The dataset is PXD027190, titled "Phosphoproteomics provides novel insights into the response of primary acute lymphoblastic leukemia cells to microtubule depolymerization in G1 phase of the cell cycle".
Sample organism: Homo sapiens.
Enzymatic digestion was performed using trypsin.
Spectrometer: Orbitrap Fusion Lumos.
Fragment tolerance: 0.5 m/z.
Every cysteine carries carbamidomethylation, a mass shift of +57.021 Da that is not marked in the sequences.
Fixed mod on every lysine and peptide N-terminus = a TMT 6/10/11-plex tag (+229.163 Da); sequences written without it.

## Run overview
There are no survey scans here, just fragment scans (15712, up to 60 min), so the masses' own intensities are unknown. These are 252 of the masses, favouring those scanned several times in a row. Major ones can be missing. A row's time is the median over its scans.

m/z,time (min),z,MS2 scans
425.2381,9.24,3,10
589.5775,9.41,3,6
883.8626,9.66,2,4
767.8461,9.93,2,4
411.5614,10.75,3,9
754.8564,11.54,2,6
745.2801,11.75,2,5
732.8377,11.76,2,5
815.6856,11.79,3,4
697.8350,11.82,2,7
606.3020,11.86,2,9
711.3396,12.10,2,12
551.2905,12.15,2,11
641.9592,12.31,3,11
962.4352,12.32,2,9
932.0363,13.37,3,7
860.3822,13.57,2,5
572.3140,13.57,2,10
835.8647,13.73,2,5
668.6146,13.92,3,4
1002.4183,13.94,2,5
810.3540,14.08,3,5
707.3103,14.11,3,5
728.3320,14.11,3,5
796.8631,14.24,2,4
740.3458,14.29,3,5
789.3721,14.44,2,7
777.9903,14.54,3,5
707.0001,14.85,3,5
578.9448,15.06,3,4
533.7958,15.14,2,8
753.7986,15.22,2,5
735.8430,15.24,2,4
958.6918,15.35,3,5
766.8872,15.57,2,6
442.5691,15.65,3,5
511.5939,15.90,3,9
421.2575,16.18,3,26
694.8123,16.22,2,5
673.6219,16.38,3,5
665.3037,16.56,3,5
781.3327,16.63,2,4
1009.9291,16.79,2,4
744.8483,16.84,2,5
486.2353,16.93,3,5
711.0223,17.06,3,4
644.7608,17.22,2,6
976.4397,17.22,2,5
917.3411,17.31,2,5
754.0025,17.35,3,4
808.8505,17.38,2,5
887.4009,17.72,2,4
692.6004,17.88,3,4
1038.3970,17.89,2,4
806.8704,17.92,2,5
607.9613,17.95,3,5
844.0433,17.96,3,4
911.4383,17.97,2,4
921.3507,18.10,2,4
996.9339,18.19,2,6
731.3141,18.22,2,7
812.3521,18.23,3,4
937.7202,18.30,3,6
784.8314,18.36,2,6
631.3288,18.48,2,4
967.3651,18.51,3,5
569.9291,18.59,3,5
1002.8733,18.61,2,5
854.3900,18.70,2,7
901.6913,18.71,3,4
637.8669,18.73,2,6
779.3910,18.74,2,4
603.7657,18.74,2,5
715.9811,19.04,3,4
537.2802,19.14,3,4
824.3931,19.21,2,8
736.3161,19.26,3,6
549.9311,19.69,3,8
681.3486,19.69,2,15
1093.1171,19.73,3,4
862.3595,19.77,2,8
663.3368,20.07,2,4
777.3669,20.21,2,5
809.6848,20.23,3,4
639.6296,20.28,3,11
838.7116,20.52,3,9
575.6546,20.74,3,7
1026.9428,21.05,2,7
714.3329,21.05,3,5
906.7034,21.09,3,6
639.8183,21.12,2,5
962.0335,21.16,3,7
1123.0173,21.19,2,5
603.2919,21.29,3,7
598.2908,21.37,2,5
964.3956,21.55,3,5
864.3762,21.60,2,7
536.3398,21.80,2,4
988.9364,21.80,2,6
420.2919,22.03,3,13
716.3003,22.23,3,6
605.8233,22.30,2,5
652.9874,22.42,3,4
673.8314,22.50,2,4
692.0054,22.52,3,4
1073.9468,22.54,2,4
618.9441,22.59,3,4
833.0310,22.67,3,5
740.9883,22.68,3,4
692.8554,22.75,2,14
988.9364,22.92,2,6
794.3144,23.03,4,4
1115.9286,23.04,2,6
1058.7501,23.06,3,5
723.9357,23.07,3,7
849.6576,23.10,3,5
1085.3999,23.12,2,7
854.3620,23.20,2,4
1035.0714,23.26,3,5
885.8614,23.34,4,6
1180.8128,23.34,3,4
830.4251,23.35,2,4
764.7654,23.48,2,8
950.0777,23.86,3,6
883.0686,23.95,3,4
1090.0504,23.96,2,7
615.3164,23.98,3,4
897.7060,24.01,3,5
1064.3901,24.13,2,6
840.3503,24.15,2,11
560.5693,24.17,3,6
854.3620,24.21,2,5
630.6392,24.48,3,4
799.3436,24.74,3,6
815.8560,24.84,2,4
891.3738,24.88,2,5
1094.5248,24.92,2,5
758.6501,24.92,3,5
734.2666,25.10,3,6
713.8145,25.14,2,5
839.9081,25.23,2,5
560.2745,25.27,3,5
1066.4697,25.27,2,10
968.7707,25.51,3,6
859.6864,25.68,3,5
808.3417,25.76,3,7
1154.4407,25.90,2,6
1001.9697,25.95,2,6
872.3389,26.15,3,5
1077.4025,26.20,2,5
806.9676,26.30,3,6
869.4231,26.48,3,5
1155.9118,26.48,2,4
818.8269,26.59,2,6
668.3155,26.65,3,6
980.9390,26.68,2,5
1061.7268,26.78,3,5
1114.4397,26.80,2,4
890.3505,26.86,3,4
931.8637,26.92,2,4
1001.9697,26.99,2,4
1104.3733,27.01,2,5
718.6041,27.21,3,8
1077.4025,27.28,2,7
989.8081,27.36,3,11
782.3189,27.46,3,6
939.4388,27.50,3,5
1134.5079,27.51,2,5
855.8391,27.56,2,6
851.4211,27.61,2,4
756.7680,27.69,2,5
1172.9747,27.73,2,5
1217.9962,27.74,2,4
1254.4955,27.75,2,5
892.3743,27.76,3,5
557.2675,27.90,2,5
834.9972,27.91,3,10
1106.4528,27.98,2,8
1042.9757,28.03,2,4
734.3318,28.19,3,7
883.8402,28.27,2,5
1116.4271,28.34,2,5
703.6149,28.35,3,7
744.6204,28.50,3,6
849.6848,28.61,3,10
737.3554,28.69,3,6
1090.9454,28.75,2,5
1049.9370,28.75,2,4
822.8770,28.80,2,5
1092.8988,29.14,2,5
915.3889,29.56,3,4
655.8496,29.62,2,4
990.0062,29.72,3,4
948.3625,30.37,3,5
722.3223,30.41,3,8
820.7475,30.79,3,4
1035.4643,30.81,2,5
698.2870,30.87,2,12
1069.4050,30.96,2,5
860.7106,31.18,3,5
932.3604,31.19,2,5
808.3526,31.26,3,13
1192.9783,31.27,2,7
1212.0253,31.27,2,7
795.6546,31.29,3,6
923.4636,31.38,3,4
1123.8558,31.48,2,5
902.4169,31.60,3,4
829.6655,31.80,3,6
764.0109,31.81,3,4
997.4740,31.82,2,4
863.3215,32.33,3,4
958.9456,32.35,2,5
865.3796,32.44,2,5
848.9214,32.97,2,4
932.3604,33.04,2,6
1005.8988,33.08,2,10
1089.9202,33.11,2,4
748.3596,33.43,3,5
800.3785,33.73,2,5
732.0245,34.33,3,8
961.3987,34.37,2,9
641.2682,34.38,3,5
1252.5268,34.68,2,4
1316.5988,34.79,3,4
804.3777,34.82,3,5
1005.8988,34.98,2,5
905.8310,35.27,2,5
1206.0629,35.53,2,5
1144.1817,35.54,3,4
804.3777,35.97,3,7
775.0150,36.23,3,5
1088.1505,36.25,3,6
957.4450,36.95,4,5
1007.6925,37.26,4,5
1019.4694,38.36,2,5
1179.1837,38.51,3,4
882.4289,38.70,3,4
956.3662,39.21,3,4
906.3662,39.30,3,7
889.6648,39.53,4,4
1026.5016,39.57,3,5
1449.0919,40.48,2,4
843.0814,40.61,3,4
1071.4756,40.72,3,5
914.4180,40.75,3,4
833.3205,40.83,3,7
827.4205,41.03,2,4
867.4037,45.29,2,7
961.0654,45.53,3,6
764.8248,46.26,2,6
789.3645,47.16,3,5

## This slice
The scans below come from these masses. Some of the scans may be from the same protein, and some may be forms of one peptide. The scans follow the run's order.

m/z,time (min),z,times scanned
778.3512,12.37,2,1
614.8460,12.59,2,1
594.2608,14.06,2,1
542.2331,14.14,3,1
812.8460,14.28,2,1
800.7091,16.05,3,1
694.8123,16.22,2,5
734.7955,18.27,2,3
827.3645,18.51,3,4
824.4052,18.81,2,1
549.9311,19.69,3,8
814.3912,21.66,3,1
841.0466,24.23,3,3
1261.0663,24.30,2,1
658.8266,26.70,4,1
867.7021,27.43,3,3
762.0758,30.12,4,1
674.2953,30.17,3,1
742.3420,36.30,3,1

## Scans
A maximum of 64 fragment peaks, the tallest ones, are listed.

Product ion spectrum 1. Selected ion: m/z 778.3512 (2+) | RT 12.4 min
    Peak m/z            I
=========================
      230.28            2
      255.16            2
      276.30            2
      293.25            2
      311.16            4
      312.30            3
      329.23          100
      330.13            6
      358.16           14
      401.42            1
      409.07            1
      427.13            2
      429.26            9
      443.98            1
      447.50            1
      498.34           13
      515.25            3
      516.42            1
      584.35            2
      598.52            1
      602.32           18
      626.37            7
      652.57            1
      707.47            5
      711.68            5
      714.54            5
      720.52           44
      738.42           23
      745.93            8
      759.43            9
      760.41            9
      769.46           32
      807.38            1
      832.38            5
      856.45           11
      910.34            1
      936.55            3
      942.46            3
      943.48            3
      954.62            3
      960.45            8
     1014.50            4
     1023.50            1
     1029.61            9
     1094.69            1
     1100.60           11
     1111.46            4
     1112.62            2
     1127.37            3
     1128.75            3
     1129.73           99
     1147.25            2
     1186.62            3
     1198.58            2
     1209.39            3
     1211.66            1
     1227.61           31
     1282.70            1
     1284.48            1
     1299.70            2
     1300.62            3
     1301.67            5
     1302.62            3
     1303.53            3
Ranking:
- QAS[Phospho]QTESADGPR: secure, 99%
From: KICSTOR complex protein SZT2 (SZT2, Q5T011)
Fragment matches: [(329.23, "y3"), (1129.73, "b9-98"), (769.46, "precursor-18^2"), (1227.61, "b9"), (602.32, "y6"), (358.16, "b1"), (498.34, "b3-98"), (1100.60, "y11-98"), (856.45, "b6-98"), (429.26, "b2"), (1029.61, "y10-98"), (960.45, "y9"), (626.37, "b4-98"), (832.38, "y8"), (1014.50, "b8-98"), (311.16, "y3-18"), (515.25, "y5"), (943.48, "b7-98"), (936.55, "b6-18"), (942.46, "y9-18"), (954.62, "b6"), (1186.62, "b10-98"), (1209.39, "b9-18"), (1127.37, "y10"), (516.42, "y5 iso1"), (807.38, "b5-18")]

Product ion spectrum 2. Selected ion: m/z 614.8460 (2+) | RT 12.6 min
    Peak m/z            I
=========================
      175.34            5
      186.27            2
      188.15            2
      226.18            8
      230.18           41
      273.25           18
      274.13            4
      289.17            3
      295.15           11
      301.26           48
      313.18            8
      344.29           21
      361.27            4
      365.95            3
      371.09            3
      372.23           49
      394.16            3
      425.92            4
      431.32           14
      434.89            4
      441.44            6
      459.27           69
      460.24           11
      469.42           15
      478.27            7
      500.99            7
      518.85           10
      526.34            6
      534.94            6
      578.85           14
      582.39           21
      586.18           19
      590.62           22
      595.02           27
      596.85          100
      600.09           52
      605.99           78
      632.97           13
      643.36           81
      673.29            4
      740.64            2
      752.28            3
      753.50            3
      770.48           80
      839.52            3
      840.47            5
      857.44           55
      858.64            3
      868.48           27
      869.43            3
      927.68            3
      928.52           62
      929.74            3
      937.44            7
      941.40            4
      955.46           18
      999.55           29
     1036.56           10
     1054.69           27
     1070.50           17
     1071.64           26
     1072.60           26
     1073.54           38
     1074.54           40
Ranking:
- AASPSPQSVR: secure, 99%
From: Serine/arginine repetitive matrix protein 1 (SRRM1, Q8IYB3)
Fragment matches: [(643.36, "b5"), (770.48, "y7"), (605.99, "precursor-18^2"), (459.27, "b3"), (928.52, "y9"), (857.44, "y8"), (372.23, "b2"), (301.26, "b1"), (868.48, "b7"), (1054.69, "b9"), (344.29, "a2"), (586.18, "y5"), (273.25, "a1"), (955.46, "b8"), (431.32, "a3"), (460.24, "b3 iso1"), (1036.56, "b9-18"), (937.44, "b8-18"), (673.29, "y6"), (361.27, "y3"), (839.52, "y8-18"), (858.64, "y8 iso1"), (869.43, "b7 iso1")]

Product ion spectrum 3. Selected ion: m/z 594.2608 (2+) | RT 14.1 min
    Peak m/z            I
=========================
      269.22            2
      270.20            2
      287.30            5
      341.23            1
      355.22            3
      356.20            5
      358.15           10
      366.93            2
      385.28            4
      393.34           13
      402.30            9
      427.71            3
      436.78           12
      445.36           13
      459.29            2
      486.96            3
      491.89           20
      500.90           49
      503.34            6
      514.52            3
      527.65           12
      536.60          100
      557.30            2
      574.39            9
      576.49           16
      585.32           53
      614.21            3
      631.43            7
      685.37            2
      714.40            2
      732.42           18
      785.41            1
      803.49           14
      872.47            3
Ranking:
- ASDAGTAS[Phospho]QA: secure, 99%
From: Death-inducer obliterator 1 (DIDO1, Q9BTC0)
Fragment matches: [(585.32, "precursor-18^2"), (500.90, "b9-98^2"), (732.42, "b6"), (803.49, "b7"), (358.15, "y4-98"), (574.39, "b4"), (631.43, "b5"), (503.34, "b3"), (287.30, "y3-98"), (385.28, "y3"), (872.47, "b8-98"), (614.21, "y6"), (459.29, "y5-98"), (714.40, "b6-18")]

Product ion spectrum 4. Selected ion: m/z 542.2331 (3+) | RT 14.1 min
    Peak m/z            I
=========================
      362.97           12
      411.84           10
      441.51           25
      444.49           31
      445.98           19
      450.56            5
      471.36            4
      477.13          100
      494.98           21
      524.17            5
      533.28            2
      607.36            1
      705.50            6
Ranking:
- AAS[Phospho]PS[Phospho]PQS[Phospho]VRR: probable, 85%
From: Serine/arginine repetitive matrix protein 1 (SRRM1, Q8IYB3)
Fragment matches: [(494.98, "y8-98^2 or y7^2"), (411.84, "y6^2"), (705.50, "b5-98"), (450.56, "b6^2")]

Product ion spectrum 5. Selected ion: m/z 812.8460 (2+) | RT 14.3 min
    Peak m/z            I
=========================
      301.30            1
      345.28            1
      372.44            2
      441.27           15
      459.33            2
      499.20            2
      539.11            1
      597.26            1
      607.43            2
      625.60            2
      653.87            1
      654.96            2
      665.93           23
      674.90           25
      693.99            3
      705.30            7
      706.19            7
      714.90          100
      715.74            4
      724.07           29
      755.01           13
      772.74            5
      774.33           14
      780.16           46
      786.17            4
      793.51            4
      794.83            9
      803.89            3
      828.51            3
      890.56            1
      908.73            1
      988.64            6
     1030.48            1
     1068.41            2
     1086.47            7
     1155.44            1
Ranking:
- AAS[Phospho]PS[Phospho]PQS[Phospho]VRR: secure, 99%
From: Serine/arginine repetitive matrix protein 1 (SRRM1, Q8IYB3)
Fragment matches: [(441.27, "b3-98"), (705.30, "b5-98"), (1086.47, "y8"), (988.64, "y8-98"), (786.17, "b5-17"), (803.89, "precursor-18^2"), (1155.44, "y9-98"), (597.26, "y4")]

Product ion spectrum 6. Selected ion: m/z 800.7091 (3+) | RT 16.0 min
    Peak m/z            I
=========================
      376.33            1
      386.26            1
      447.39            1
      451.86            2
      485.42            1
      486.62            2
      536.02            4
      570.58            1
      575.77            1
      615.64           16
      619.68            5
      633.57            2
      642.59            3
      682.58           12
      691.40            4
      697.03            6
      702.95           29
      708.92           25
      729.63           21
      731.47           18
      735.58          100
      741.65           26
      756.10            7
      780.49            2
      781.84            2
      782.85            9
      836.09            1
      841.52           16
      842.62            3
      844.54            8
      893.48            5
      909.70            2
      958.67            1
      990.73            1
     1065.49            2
Ranking:
- RVSSSRS[Phospho]VS[Phospho]GS[Phospho]PEPAAK: outside chance, 30%
- RVS[Phospho]SS[Phospho]RSVSGS[Phospho]PEPAAK: outside chance, 10%
- RVS[Phospho]S[Phospho]SRSVSGS[Phospho]PEPAAK: outside chance, 10%
- RVS[Phospho]SSRSVS[Phospho]GS[Phospho]PEPAAK: outside chance, 10%
The site of the modification is ambiguous.
From: Serine/arginine repetitive matrix protein 1 (SRRM1, Q8IYB3), if the peptide is right
Fragment matches (first sequence): [(731.47, "b11-98^2"), (841.52, "y6"), (615.64, "y4"), (844.54, "b13-98^2"), (697.03, "b10^2"), (536.02, "b8-98^2"), (842.62, "y6 iso1"), (1065.49, "y8")]

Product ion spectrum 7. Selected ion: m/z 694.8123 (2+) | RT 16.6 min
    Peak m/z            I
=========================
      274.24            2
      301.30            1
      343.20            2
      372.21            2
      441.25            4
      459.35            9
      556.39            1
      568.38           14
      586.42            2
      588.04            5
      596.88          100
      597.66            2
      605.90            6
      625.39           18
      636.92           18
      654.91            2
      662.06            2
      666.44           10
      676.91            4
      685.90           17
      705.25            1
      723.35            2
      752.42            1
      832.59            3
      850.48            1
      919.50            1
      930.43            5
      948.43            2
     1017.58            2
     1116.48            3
Relative to scan 2, this peptide measures about 159.93 Da heavier. Recurring here: that scan's b1, b2 and b3.
Ranking:
- AASPS[Phospho]PQS[Phospho]VR: secure, 98%
From: Serine/arginine repetitive matrix protein 1 (SRRM1, Q8IYB3)
Fragment matches: [(625.39, "b5-98"), (685.90, "precursor-18^2"), (568.38, "y5-98"), (666.44, "y5"), (459.35, "b3"), (441.25, "y3"), (832.59, "y7-98"), (1116.48, "b9-98"), (274.24, "y2"), (723.35, "b5"), (372.21, "b2"), (343.20, "y3-98"), (919.50, "y8-98"), (556.39, "b4"), (301.30, "b1"), (850.48, "b7-98")]

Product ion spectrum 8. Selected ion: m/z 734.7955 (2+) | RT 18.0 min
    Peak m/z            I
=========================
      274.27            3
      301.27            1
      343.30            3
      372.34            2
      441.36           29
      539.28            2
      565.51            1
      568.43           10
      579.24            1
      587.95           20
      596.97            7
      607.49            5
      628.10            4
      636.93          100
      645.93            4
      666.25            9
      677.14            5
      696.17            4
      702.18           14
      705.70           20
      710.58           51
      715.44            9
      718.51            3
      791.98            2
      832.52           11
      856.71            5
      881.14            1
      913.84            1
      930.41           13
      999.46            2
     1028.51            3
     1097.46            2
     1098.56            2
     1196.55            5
Relative to scan 7, the neutral mass is about 79.97 Da heavier. Shared peaks include that scan's b1, b2, y2 and y5. Shifted by that mass: scan 7's b3 to 539.28.
Ranking:
- AAS[Phospho]PS[Phospho]PQS[Phospho]VR: secure, 99%
From: Serine/arginine repetitive matrix protein 1 (SRRM1, Q8IYB3)
Fragment matches: [(441.36, "b3-98 or y3"), (930.41, "y7"), (832.52, "y7-98"), (568.43, "y5-98"), (666.25, "y5"), (1196.55, "b9-98"), (274.27, "y2"), (343.30, "y3-98"), (1028.51, "b7"), (372.34, "b2"), (999.46, "y8-98"), (539.28, "b3"), (301.27, "b1")]

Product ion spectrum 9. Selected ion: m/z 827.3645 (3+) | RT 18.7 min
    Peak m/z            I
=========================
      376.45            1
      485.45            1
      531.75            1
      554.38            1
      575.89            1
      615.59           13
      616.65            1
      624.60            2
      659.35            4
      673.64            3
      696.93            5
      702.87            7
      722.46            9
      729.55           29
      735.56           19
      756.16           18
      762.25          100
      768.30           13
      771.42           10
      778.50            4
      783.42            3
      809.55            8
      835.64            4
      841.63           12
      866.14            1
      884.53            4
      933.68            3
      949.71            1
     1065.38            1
Ranking:
- RVS[Phospho]S[Phospho]SRSVS[Phospho]GS[Phospho]PEPAAK: uncertain, 40%
- RVS[Phospho]SS[Phospho]RSVS[Phospho]GS[Phospho]PEPAAK: outside chance, 30%
- RVSS[Phospho]S[Phospho]RSVS[Phospho]GS[Phospho]PEPAAK: outside chance, 10%
The site of the modification is ambiguous.
From: Serine/arginine repetitive matrix protein 1 (SRRM1, Q8IYB3)
Fragment matches (first sequence): [(615.59, "y4"), (841.63, "y6"), (771.42, "b11-98^2"), (884.53, "b13-98^2"), (659.35, "b9-98^2"), (616.65, "y4 iso1"), (485.45, "b2"), (554.38, "b3-98")]

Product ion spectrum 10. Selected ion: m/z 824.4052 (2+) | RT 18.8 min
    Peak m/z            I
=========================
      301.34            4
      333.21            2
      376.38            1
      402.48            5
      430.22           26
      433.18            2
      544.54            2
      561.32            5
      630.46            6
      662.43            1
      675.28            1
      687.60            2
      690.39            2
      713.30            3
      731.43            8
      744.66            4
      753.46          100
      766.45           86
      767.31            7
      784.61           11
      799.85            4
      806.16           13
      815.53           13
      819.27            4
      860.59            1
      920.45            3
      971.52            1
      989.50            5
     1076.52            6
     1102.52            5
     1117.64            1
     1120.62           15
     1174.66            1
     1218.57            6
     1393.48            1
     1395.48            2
Ranking:
- AEPYETS[Phospho]QGK: secure, 98%
From: Serine/threonine-protein kinase tousled-like 2 (TLK2, Q86UE8)
Fragment matches: [(430.22, "b2"), (1120.62, "y8-98"), (815.53, "precursor-18^2"), (731.43, "y5-98"), (630.46, "y4-98"), (1218.57, "y8"), (989.50, "b7-98"), (561.32, "y3"), (301.34, "b1"), (819.27, "b5"), (920.45, "b6"), (433.18, "y2"), (690.39, "b4"), (860.59, "y6-98"), (1174.66, "b9-98"), (1117.64, "b8-98")]

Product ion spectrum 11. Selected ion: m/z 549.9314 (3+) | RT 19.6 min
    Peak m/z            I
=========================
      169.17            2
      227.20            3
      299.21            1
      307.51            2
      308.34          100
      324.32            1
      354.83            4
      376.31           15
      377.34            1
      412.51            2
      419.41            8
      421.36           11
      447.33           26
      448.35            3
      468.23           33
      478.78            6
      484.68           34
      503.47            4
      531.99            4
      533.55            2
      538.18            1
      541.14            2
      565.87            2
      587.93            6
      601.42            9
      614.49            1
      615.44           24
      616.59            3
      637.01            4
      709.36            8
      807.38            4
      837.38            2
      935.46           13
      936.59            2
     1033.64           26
Ranking:
- S[Phospho]VSGS[Phospho]PEPAAK: uncertain, 45%
- SVS[Phospho]GS[Phospho]PEPAAK: uncertain, 40%
- S[Phospho]VS[Phospho]GSPEPAAK: outside chance, 15%
The site of the modification is ambiguous.
From: Serine/arginine repetitive matrix protein 1 (SRRM1, Q8IYB3)
Fragment matches (first sequence): [(308.34, "y4^2"), (484.68, "y8-98^2"), (468.23, "a2"), (447.33, "y2"), (615.44, "y4"), (376.31, "y1"), (935.46, "b7-98"), (421.36, "y6^2"), (601.42, "b9^2"), (709.36, "b5-98"), (587.93, "b10-98^2"), (637.01, "b10^2"), (807.38, "b5"), (616.59, "y4 iso1"), (448.35, "y2 iso1"), (565.87, "b8^2"), (936.59, "b7-98 iso1"), (377.34, "y1 iso1")]

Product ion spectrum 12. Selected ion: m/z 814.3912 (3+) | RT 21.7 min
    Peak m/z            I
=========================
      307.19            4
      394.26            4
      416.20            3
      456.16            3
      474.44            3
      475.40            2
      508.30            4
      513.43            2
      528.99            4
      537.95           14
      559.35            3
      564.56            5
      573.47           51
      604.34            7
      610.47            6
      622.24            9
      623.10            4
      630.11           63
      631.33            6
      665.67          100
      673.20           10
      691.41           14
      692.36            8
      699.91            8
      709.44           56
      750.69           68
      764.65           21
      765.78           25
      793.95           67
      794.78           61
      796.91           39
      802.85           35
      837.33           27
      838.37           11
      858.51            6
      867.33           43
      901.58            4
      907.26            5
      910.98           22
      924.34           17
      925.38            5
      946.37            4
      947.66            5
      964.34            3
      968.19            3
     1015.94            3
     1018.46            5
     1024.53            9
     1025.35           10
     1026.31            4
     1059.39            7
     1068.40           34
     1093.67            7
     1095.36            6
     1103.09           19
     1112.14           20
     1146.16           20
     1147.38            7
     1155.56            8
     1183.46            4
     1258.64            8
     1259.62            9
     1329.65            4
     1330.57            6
Ranking:
- SVSTSSPAGAAIASTSGASNNSSSN: secure, 99%
From: Serine/threonine-protein kinase tousled-like 2 (TLK2, Q86UE8)
Fragment matches: [(665.67, "b13^2"), (750.69, "b15-18^2"), (793.95, "b16-18^2"), (630.11, "b12^2"), (573.47, "b11^2"), (867.33, "b18^2"), (802.85, "b16^2"), (1068.40, "b22^2"), (837.33, "y9"), (1146.16, "b24-18^2"), (924.34, "y10"), (537.95, "b10^2"), (691.41, "b5"), (838.37, "y9 iso1"), (1025.35, "y11"), (1024.53, "b21^2"), (622.24, "y6"), (699.91, "b14-18^2"), (692.36, "b5 iso1"), (1258.64, "b12"), (604.34, "b4"), (1095.36, "y12-17"), (925.38, "y10 iso1"), (307.19, "y3"), (901.58, "b19-18^2"), (1329.65, "b13"), (623.10, "y6 iso1"), (508.30, "y5"), (1183.46, "y13"), (1026.31, "y11 iso1"), (946.37, "b8"), (394.26, "y4"), (416.20, "b2")]

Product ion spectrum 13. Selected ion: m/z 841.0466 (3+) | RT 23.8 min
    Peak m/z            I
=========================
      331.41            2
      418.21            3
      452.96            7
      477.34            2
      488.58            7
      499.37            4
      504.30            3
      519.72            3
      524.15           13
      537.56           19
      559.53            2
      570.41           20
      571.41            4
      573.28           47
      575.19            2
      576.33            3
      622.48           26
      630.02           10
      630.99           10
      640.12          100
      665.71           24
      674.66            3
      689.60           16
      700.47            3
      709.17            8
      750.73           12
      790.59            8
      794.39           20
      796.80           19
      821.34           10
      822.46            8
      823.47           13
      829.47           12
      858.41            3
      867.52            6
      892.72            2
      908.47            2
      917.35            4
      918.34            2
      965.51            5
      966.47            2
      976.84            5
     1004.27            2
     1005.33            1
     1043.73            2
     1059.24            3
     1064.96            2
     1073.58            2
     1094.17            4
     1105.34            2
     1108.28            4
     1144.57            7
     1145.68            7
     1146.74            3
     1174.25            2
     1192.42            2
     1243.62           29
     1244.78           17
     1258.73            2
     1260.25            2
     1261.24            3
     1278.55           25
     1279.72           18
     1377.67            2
Ranking:
- SVSTSSPAGAAIASTS[Phospho]GASNNSSSN: outside chance, 35%
- SVSTSSPAGAAIASTSGAS[Phospho]NNSSSN: outside chance, 20%
- SVSTSSPAGAAIASTSGASNNS[Phospho]SSN: outside chance, 10%
- SVSTSSPAGAAIAST[Phospho]SGASNNSSSN: outside chance, 5%
The site of the modification is ambiguous.
From: Serine/threonine-protein kinase tousled-like 2 (TLK2, Q86UE8), if the peptide is right
Fragment matches (first sequence): [(573.28, "b11^2"), (622.48, "y6"), (1278.55, "y14-98"), (665.71, "b13^2"), (794.39, "b16-98^2"), (1279.72, "y14-98 iso1"), (630.02, "b12^2"), (1108.28, "b22^2"), (1059.24, "b22-98^2"), (1004.27, "y10"), (1105.34, "y11"), (1192.42, "y12"), (1258.73, "b12"), (1005.33, "y10 iso1")]

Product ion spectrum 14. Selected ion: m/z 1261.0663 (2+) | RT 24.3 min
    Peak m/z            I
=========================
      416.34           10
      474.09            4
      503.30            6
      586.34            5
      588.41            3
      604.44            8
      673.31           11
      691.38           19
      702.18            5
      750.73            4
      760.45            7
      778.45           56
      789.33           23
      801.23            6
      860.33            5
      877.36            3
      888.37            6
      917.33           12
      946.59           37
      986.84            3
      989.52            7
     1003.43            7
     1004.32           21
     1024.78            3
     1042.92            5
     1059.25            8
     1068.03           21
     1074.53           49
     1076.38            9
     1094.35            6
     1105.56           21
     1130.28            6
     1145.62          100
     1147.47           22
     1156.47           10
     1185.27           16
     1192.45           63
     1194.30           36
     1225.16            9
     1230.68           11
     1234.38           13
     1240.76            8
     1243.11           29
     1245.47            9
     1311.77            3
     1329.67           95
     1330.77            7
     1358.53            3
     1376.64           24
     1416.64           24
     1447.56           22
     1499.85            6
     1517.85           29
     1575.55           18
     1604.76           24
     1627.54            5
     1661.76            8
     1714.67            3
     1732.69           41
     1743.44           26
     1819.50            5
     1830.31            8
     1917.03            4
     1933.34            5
Relative to scan 12, the neutral mass is about 79.97 Da heavier. The peaks in common include that scan's b2, b4, b5, b8 and b13. Shifted by that mass: that scan's y4 to 474.09, y5 to 588.41, y6 to 702.18, y9 to 917.33, y10 to 1004.32.
Ranking:
- SVSTSSPAGAAIASTSGASNNSSS[Phospho]N: uncertain, 50%
- SVSTSSPAGAAIASTSGASNNSS[Phospho]SN: uncertain, 40%
- SVSTSSPAGAAIASTSGASNNS[Phospho]SSN: outside chance, 5%
The site of the modification is ambiguous.
From: Serine/threonine-protein kinase tousled-like 2 (TLK2, Q86UE8)
Fragment matches (first sequence): [(1145.62, "b11"), (1329.67, "b13"), (1192.45, "y12"), (778.45, "b6"), (1074.53, "b10"), (1732.69, "y20-98 or b18"), (946.59, "b8"), (1517.85, "b15"), (1743.44, "y19"), (1604.76, "b16"), (1376.64, "y14"), (1416.64, "b14"), (789.33, "y7"), (1447.56, "y15"), (1105.56, "y11"), (1004.32, "y10"), (691.38, "b5"), (1575.55, "y17"), (917.33, "y9"), (1230.68, "a12"), (673.31, "b5-18"), (416.34, "b2"), (1245.47, "y13-18"), (1240.76, "b12-18"), (1661.76, "b17"), (604.44, "b4"), (1330.77, "b13 iso1"), (1003.43, "b9"), (760.45, "b6-18"), (503.30, "b3"), (1094.35, "y12-98"), (1499.85, "b15-18"), (702.18, "y6"), (860.33, "y8"), (586.34, "b4-18"), (1917.03, "b20-17"), (474.09, "y4"), (588.41, "y5"), (1358.53, "y14-18"), (1311.77, "b13-18")]

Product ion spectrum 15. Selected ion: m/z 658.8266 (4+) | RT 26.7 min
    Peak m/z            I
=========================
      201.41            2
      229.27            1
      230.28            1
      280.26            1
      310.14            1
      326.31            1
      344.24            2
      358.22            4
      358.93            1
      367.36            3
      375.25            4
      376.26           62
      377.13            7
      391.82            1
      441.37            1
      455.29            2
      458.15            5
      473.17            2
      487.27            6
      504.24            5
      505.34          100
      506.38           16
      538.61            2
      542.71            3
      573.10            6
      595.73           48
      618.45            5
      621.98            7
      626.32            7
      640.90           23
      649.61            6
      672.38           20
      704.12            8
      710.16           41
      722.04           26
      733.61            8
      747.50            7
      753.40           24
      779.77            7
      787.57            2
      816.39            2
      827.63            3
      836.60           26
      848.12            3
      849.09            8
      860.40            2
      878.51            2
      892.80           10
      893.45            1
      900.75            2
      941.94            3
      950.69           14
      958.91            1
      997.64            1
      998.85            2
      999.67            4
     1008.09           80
Ranking:
- KETES[Phospho]EAEDNLDDLEK: probable, 85%
- KET[Phospho]ESEAEDNLDDLEK: outside chance, 15%
The site of the modification is ambiguous.
From: Serine/arginine repetitive matrix protein 1 (SRRM1, Q8IYB3)
Fragment matches (first sequence): [(505.34, "y2"), (1008.09, "b13^2"), (376.26, "y1"), (595.73, "y8^2"), (722.04, "b8^2"), (836.60, "b10^2"), (506.38, "y2 iso1"), (950.69, "b12^2"), (892.80, "b11^2"), (733.61, "y4"), (621.98, "b6^2"), (377.13, "y1 iso1"), (573.10, "b6-98^2"), (487.27, "y2-18"), (618.45, "y3"), (367.36, "y4^2")]

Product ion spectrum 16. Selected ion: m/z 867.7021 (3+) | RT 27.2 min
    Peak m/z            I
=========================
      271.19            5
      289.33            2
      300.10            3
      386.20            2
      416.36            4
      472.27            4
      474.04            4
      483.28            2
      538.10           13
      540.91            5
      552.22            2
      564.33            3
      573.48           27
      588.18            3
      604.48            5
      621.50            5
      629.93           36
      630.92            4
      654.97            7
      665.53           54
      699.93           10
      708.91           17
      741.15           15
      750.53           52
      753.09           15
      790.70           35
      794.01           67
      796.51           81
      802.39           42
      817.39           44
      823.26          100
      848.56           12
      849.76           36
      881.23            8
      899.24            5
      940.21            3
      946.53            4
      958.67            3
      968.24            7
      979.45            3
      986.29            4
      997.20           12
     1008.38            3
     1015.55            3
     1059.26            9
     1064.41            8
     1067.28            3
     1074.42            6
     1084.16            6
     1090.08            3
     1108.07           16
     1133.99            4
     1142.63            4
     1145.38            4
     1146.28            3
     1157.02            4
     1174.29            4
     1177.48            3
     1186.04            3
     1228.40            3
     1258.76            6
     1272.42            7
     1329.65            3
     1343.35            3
Ranking:
- SVSTSSPAGAAIASTSGAS[Phospho]NNSSS[Phospho]N: uncertain, 40%
- SVSTSSPAGAAIASTSGAS[Phospho]NNSS[Phospho]SN: outside chance, 25%
- SVSTSSPAGAAIASTS[Phospho]GASNNSSS[Phospho]N: outside chance, 10%
- SVSTSSPAGAAIASTS[Phospho]GASNNSS[Phospho]SN: outside chance, 5%
The site of the modification is ambiguous.
From: Serine/threonine-protein kinase tousled-like 2 (TLK2, Q86UE8), if the peptide is right
Fragment matches (first sequence): [(794.01, "b16-18^2"), (665.53, "b13^2"), (750.53, "b15-18^2"), (629.93, "b12^2"), (573.48, "b11^2"), (708.91, "b14^2"), (1108.07, "b22^2"), (538.10, "b10^2"), (997.20, "y9"), (699.93, "b14-18^2"), (1059.26, "b22-98^2"), (1272.42, "y12"), (1074.42, "b10"), (1258.76, "b12"), (1084.16, "y10"), (899.24, "y9-98"), (604.48, "b4"), (474.04, "y4"), (416.36, "b2"), (946.53, "b8"), (986.29, "y10-98"), (1329.65, "b13"), (1015.55, "b21-98^2"), (940.21, "y8"), (1067.28, "y10-17"), (958.67, "b20-98^2"), (1186.04, "b24-98^2"), (588.18, "y5"), (1343.35, "y13"), (300.10, "y2")]

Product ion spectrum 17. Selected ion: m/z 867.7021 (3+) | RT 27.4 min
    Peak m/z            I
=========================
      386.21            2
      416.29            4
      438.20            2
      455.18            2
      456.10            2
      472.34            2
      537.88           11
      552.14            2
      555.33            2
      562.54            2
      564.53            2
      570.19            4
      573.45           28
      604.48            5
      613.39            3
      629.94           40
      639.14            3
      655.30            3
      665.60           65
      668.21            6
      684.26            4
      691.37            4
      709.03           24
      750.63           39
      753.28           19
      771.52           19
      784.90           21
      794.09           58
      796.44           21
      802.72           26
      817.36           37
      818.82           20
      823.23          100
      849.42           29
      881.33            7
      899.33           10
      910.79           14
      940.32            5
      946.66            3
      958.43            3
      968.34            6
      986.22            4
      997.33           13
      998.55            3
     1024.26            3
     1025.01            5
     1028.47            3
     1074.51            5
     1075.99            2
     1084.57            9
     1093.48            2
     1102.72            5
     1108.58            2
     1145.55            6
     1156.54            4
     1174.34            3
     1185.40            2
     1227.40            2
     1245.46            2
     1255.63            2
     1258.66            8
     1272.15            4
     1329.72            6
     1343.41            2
Ranking:
- SVSTSSPAGAAIASTSGASNNS[Phospho]SS[Phospho]N: outside chance, 35%
- SVSTSSPAGAAIASTSGASNNSS[Phospho]S[Phospho]N: outside chance, 30%
- SVSTSSPAGAAIASTSGASNNS[Phospho]S[Phospho]SN: outside chance, 20%
The site of the modification is ambiguous.
From: Serine/threonine-protein kinase tousled-like 2 (TLK2, Q86UE8)
Fragment matches (first sequence): [(665.60, "b13^2"), (794.09, "b16-18^2"), (629.94, "b12^2"), (750.63, "b15-18^2"), (573.45, "b11^2"), (802.72, "b16^2"), (709.03, "b14^2"), (910.79, "b19^2"), (997.33, "y9"), (537.88, "b10^2"), (899.33, "y9-98"), (1084.57, "y10 or y23-18^2"), (1258.66, "b12"), (668.21, "y5"), (1145.55, "b11"), (1329.72, "b13"), (1102.72, "b23-98^2"), (604.48, "b4"), (1074.51, "b10"), (940.32, "y8"), (986.22, "y10-98"), (684.26, "y6-98"), (691.37, "b5"), (416.29, "b2"), (570.19, "y5-98"), (1174.34, "y12-98"), (946.66, "b8"), (1185.40, "y11"), (1343.41, "y13"), (456.10, "y4-98"), (1245.46, "y13-98")]

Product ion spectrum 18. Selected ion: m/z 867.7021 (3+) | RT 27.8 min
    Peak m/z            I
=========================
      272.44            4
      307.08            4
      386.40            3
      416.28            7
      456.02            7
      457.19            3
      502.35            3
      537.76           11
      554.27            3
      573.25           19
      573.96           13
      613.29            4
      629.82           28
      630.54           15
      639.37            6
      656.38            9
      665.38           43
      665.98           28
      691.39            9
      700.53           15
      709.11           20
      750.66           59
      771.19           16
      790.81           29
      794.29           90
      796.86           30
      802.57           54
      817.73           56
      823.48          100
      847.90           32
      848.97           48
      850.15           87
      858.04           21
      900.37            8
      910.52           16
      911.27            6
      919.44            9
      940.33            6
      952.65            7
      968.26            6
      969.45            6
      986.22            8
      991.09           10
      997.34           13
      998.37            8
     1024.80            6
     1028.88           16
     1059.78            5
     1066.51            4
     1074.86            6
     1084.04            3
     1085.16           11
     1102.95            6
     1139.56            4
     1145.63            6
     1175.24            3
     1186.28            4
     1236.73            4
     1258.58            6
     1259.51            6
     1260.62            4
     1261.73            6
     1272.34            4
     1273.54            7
Ranking:
- SVSTSSPAGAAIASTSGASNNS[Phospho]SS[Phospho]N: outside chance, 35%
- SVSTSSPAGAAIASTSGASNNSS[Phospho]S[Phospho]N: outside chance, 25%
- SVSTSSPAGAAIASTSGASNNS[Phospho]S[Phospho]SN: outside chance, 25%
The site of the modification is ambiguous.
From: Serine/threonine-protein kinase tousled-like 2 (TLK2, Q86UE8)
Fragment matches (first sequence): [(794.29, "b16-18^2"), (750.66, "b15-18^2"), (665.38, "b13^2"), (629.82, "b12^2"), (858.04, "b18-18^2"), (709.11, "b14^2"), (771.19, "y7-98"), (910.52, "b19^2"), (997.34, "y9"), (537.76, "b10^2"), (656.38, "b13-18^2"), (691.39, "b5"), (986.22, "y10-98"), (998.37, "y9 iso1"), (416.28, "b2"), (456.02, "y4-98"), (1258.58, "b12"), (1024.80, "b21^2"), (1259.51, "b12 iso1"), (1145.63, "b11"), (940.33, "y8"), (1272.34, "y12"), (1186.28, "b24-98^2"), (554.27, "y4")]

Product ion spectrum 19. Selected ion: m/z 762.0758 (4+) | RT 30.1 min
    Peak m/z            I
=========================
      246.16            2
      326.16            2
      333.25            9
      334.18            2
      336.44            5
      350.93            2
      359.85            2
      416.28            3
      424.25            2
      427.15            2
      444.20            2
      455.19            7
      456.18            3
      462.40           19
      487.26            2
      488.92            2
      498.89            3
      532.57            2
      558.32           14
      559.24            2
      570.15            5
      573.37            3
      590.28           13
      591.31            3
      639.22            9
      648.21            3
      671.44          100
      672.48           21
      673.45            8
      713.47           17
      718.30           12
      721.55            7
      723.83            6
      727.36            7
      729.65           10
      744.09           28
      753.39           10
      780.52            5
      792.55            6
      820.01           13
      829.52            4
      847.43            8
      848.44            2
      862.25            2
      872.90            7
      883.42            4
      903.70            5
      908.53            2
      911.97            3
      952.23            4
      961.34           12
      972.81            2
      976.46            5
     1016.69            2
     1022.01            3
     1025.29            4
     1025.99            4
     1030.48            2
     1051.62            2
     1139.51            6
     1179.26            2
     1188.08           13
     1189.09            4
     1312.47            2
Ranking:
- QEAIPDLEDS[Phospho]PPVS[Phospho]DSEEQQESAR: uncertain, 45%
- QEAIPDLEDS[Phospho]PPVSDS[Phospho]EEQQESAR: uncertain, 45%
The site of the modification is ambiguous.
From: Death-inducer obliterator 1 (DIDO1, Q9BTC0)
Fragment matches (first sequence): [(671.44, "b4"), (672.48, "b4 iso1"), (462.40, "y4"), (558.32, "b3"), (820.01, "y14^2"), (1188.08, "y20^2"), (590.28, "y5"), (718.30, "y6"), (961.34, "y16^2"), (333.25, "y3"), (847.43, "y7"), (792.55, "b12-18^2"), (883.42, "b6"), (911.97, "y16-98^2"), (591.31, "y5 iso1"), (573.37, "y5-17"), (246.16, "y2"), (848.44, "y7 iso1"), (559.24, "b3 iso1"), (487.26, "b2")]

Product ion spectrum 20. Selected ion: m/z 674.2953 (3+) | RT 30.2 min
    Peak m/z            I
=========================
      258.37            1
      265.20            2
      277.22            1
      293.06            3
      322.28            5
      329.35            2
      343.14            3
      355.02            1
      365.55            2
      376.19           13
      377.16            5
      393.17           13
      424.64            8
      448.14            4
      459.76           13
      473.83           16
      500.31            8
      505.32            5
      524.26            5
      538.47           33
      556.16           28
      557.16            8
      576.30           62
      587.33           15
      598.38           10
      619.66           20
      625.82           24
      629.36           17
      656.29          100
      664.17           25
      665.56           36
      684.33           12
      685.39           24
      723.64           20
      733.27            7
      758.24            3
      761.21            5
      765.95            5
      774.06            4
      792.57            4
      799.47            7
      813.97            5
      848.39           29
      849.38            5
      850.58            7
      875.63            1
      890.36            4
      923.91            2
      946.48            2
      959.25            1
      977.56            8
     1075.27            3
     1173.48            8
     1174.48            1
Ranking:
- FAQPGS[Phospho]FEYEYAM[Oxidation]R: secure, 99%
From: Non-POU domain-containing octamer-binding protein (NONO, Q15233)
Fragment matches: [(656.29, "b4-17"), (576.30, "b3"), (538.47, "b8-98^2"), (848.39, "y6"), (556.16, "y4"), (685.39, "y5"), (625.82, "y10-98^2"), (619.66, "b9-98^2"), (723.64, "y11^2"), (473.83, "b7-98^2"), (587.33, "b8^2"), (393.17, "y3"), (376.19, "y3-17"), (684.33, "b10-98^2"), (977.56, "y7"), (424.64, "y6^2"), (557.16, "y4 iso1"), (1173.48, "b8"), (733.27, "b10^2"), (799.47, "b6-98"), (850.58, "b12^2"), (813.97, "y13-18^2"), (765.95, "b11-98^2"), (322.28, "y2"), (849.38, "y6 iso1"), (448.14, "b2"), (774.06, "y13-98^2"), (343.14, "y5^2"), (946.48, "b7-98"), (1174.48, "b8 iso1")]

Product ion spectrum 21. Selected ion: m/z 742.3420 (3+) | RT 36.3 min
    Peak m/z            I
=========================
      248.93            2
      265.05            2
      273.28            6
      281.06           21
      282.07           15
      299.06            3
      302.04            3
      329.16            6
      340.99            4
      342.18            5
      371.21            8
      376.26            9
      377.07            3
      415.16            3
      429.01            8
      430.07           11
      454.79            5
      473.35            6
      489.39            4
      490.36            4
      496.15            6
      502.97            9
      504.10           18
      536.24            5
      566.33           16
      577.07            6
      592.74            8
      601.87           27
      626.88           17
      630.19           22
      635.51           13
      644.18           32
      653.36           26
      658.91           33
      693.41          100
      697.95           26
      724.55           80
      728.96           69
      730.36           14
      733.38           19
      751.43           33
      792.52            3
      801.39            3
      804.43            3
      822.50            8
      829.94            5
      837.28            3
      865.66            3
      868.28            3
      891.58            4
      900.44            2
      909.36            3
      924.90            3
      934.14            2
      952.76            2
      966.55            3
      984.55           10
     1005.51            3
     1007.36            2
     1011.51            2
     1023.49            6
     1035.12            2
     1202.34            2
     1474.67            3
Ranking:
- ISDYFEFAGGSAPGTS[Phospho]PGR: secure, 98%
From: Serine/threonine-protein kinase tousled-like 2 (TLK2, Q86UE8)
Fragment matches: [(693.41, "b11-18^2"), (724.55, "y8-98"), (728.96, "b12-18^2"), (751.43, "y7"), (658.91, "b10^2"), (601.87, "b8^2"), (653.36, "y7-98"), (630.19, "b9^2"), (733.38, "y7-18"), (566.33, "b7^2"), (984.55, "b6"), (376.26, "y7^2"), (822.50, "y8"), (496.15, "y4"), (1023.49, "y11"), (329.16, "y3"), (804.43, "y8-18"), (909.36, "y9"), (1474.67, "b12"), (1005.51, "y11-18"), (865.66, "b15^2")]

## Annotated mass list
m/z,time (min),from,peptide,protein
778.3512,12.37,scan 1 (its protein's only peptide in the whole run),QAS[Phospho]QTESADGPR,SZT2 (rests on one peptide)
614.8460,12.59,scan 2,AASPSPQSVR,SRRM1
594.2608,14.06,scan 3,ASDAGTAS[Phospho]QA,DIDO1
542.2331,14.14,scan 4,AAS[Phospho]PS[Phospho]PQS[Phospho]VRR,SRRM1
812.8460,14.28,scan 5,AAS[Phospho]PS[Phospho]PQS[Phospho]VRR,SRRM1
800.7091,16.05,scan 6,RVSSSRS[Phospho]VS[Phospho]GS[Phospho]PEPAAK (only a guess),"SRRM1, if the peptide is right"
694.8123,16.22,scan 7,AASPS[Phospho]PQS[Phospho]VR,SRRM1
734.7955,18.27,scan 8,AAS[Phospho]PS[Phospho]PQS[Phospho]VR,SRRM1
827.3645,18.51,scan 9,RVS[Phospho]S[Phospho]SRSVS[Phospho]GS[Phospho]PEPAAK (site uncertain),SRRM1
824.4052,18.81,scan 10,AEPYETS[Phospho]QGK,TLK2
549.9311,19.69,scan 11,S[Phospho]VSGS[Phospho]PEPAAK (site uncertain),SRRM1
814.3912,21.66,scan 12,SVSTSSPAGAAIASTSGASNNSSSN,TLK2
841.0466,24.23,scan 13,SVSTSSPAGAAIASTS[Phospho]GASNNSSSN (only a guess),"TLK2, if the peptide is right"
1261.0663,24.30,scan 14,SVSTSSPAGAAIASTSGASNNSSS[Phospho]N (site uncertain),TLK2
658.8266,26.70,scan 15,KETES[Phospho]EAEDNLDDLEK (site uncertain),SRRM1
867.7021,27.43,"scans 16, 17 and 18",SVSTSSPAGAAIASTSGAS[Phospho]NNSSS[Phospho]N (only a guess),"TLK2, if the peptide is right"
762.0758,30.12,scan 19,QEAIPDLEDS[Phospho]PPVS[Phospho]DSEEQQESAR (site uncertain),DIDO1
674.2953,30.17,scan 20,FAQPGS[Phospho]FEYEYAM[Oxidation]R,NONO
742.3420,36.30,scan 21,ISDYFEFAGGSAPGTS[Phospho]PGR,TLK2

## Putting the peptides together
- Scans 2, 4, 5, 7, 8, 9, 11 and 15: 5 peptides of Serine/arginine repetitive matrix protein 1 (SRRM1, Q8IYB3). These scans cover residues 736-762 and 870-885 of its 904 residues. Scan 6 may belong here too.
- Scans 3 and 19: 2 peptides of Death-inducer obliterator 1 (DIDO1, Q9BTC0). These scans cover residues 796-819 and 2231-2240 of its 2240 residues.
- Scans 10, 12, 14, 17, 18 and 21: 3 peptides of Serine/threonine-protein kinase tousled-like 2 (TLK2, Q86UE8). These scans cover residues 67-76, 84-102 and 748-772 of its 772 residues. Scans 13 and 16 may belong here too.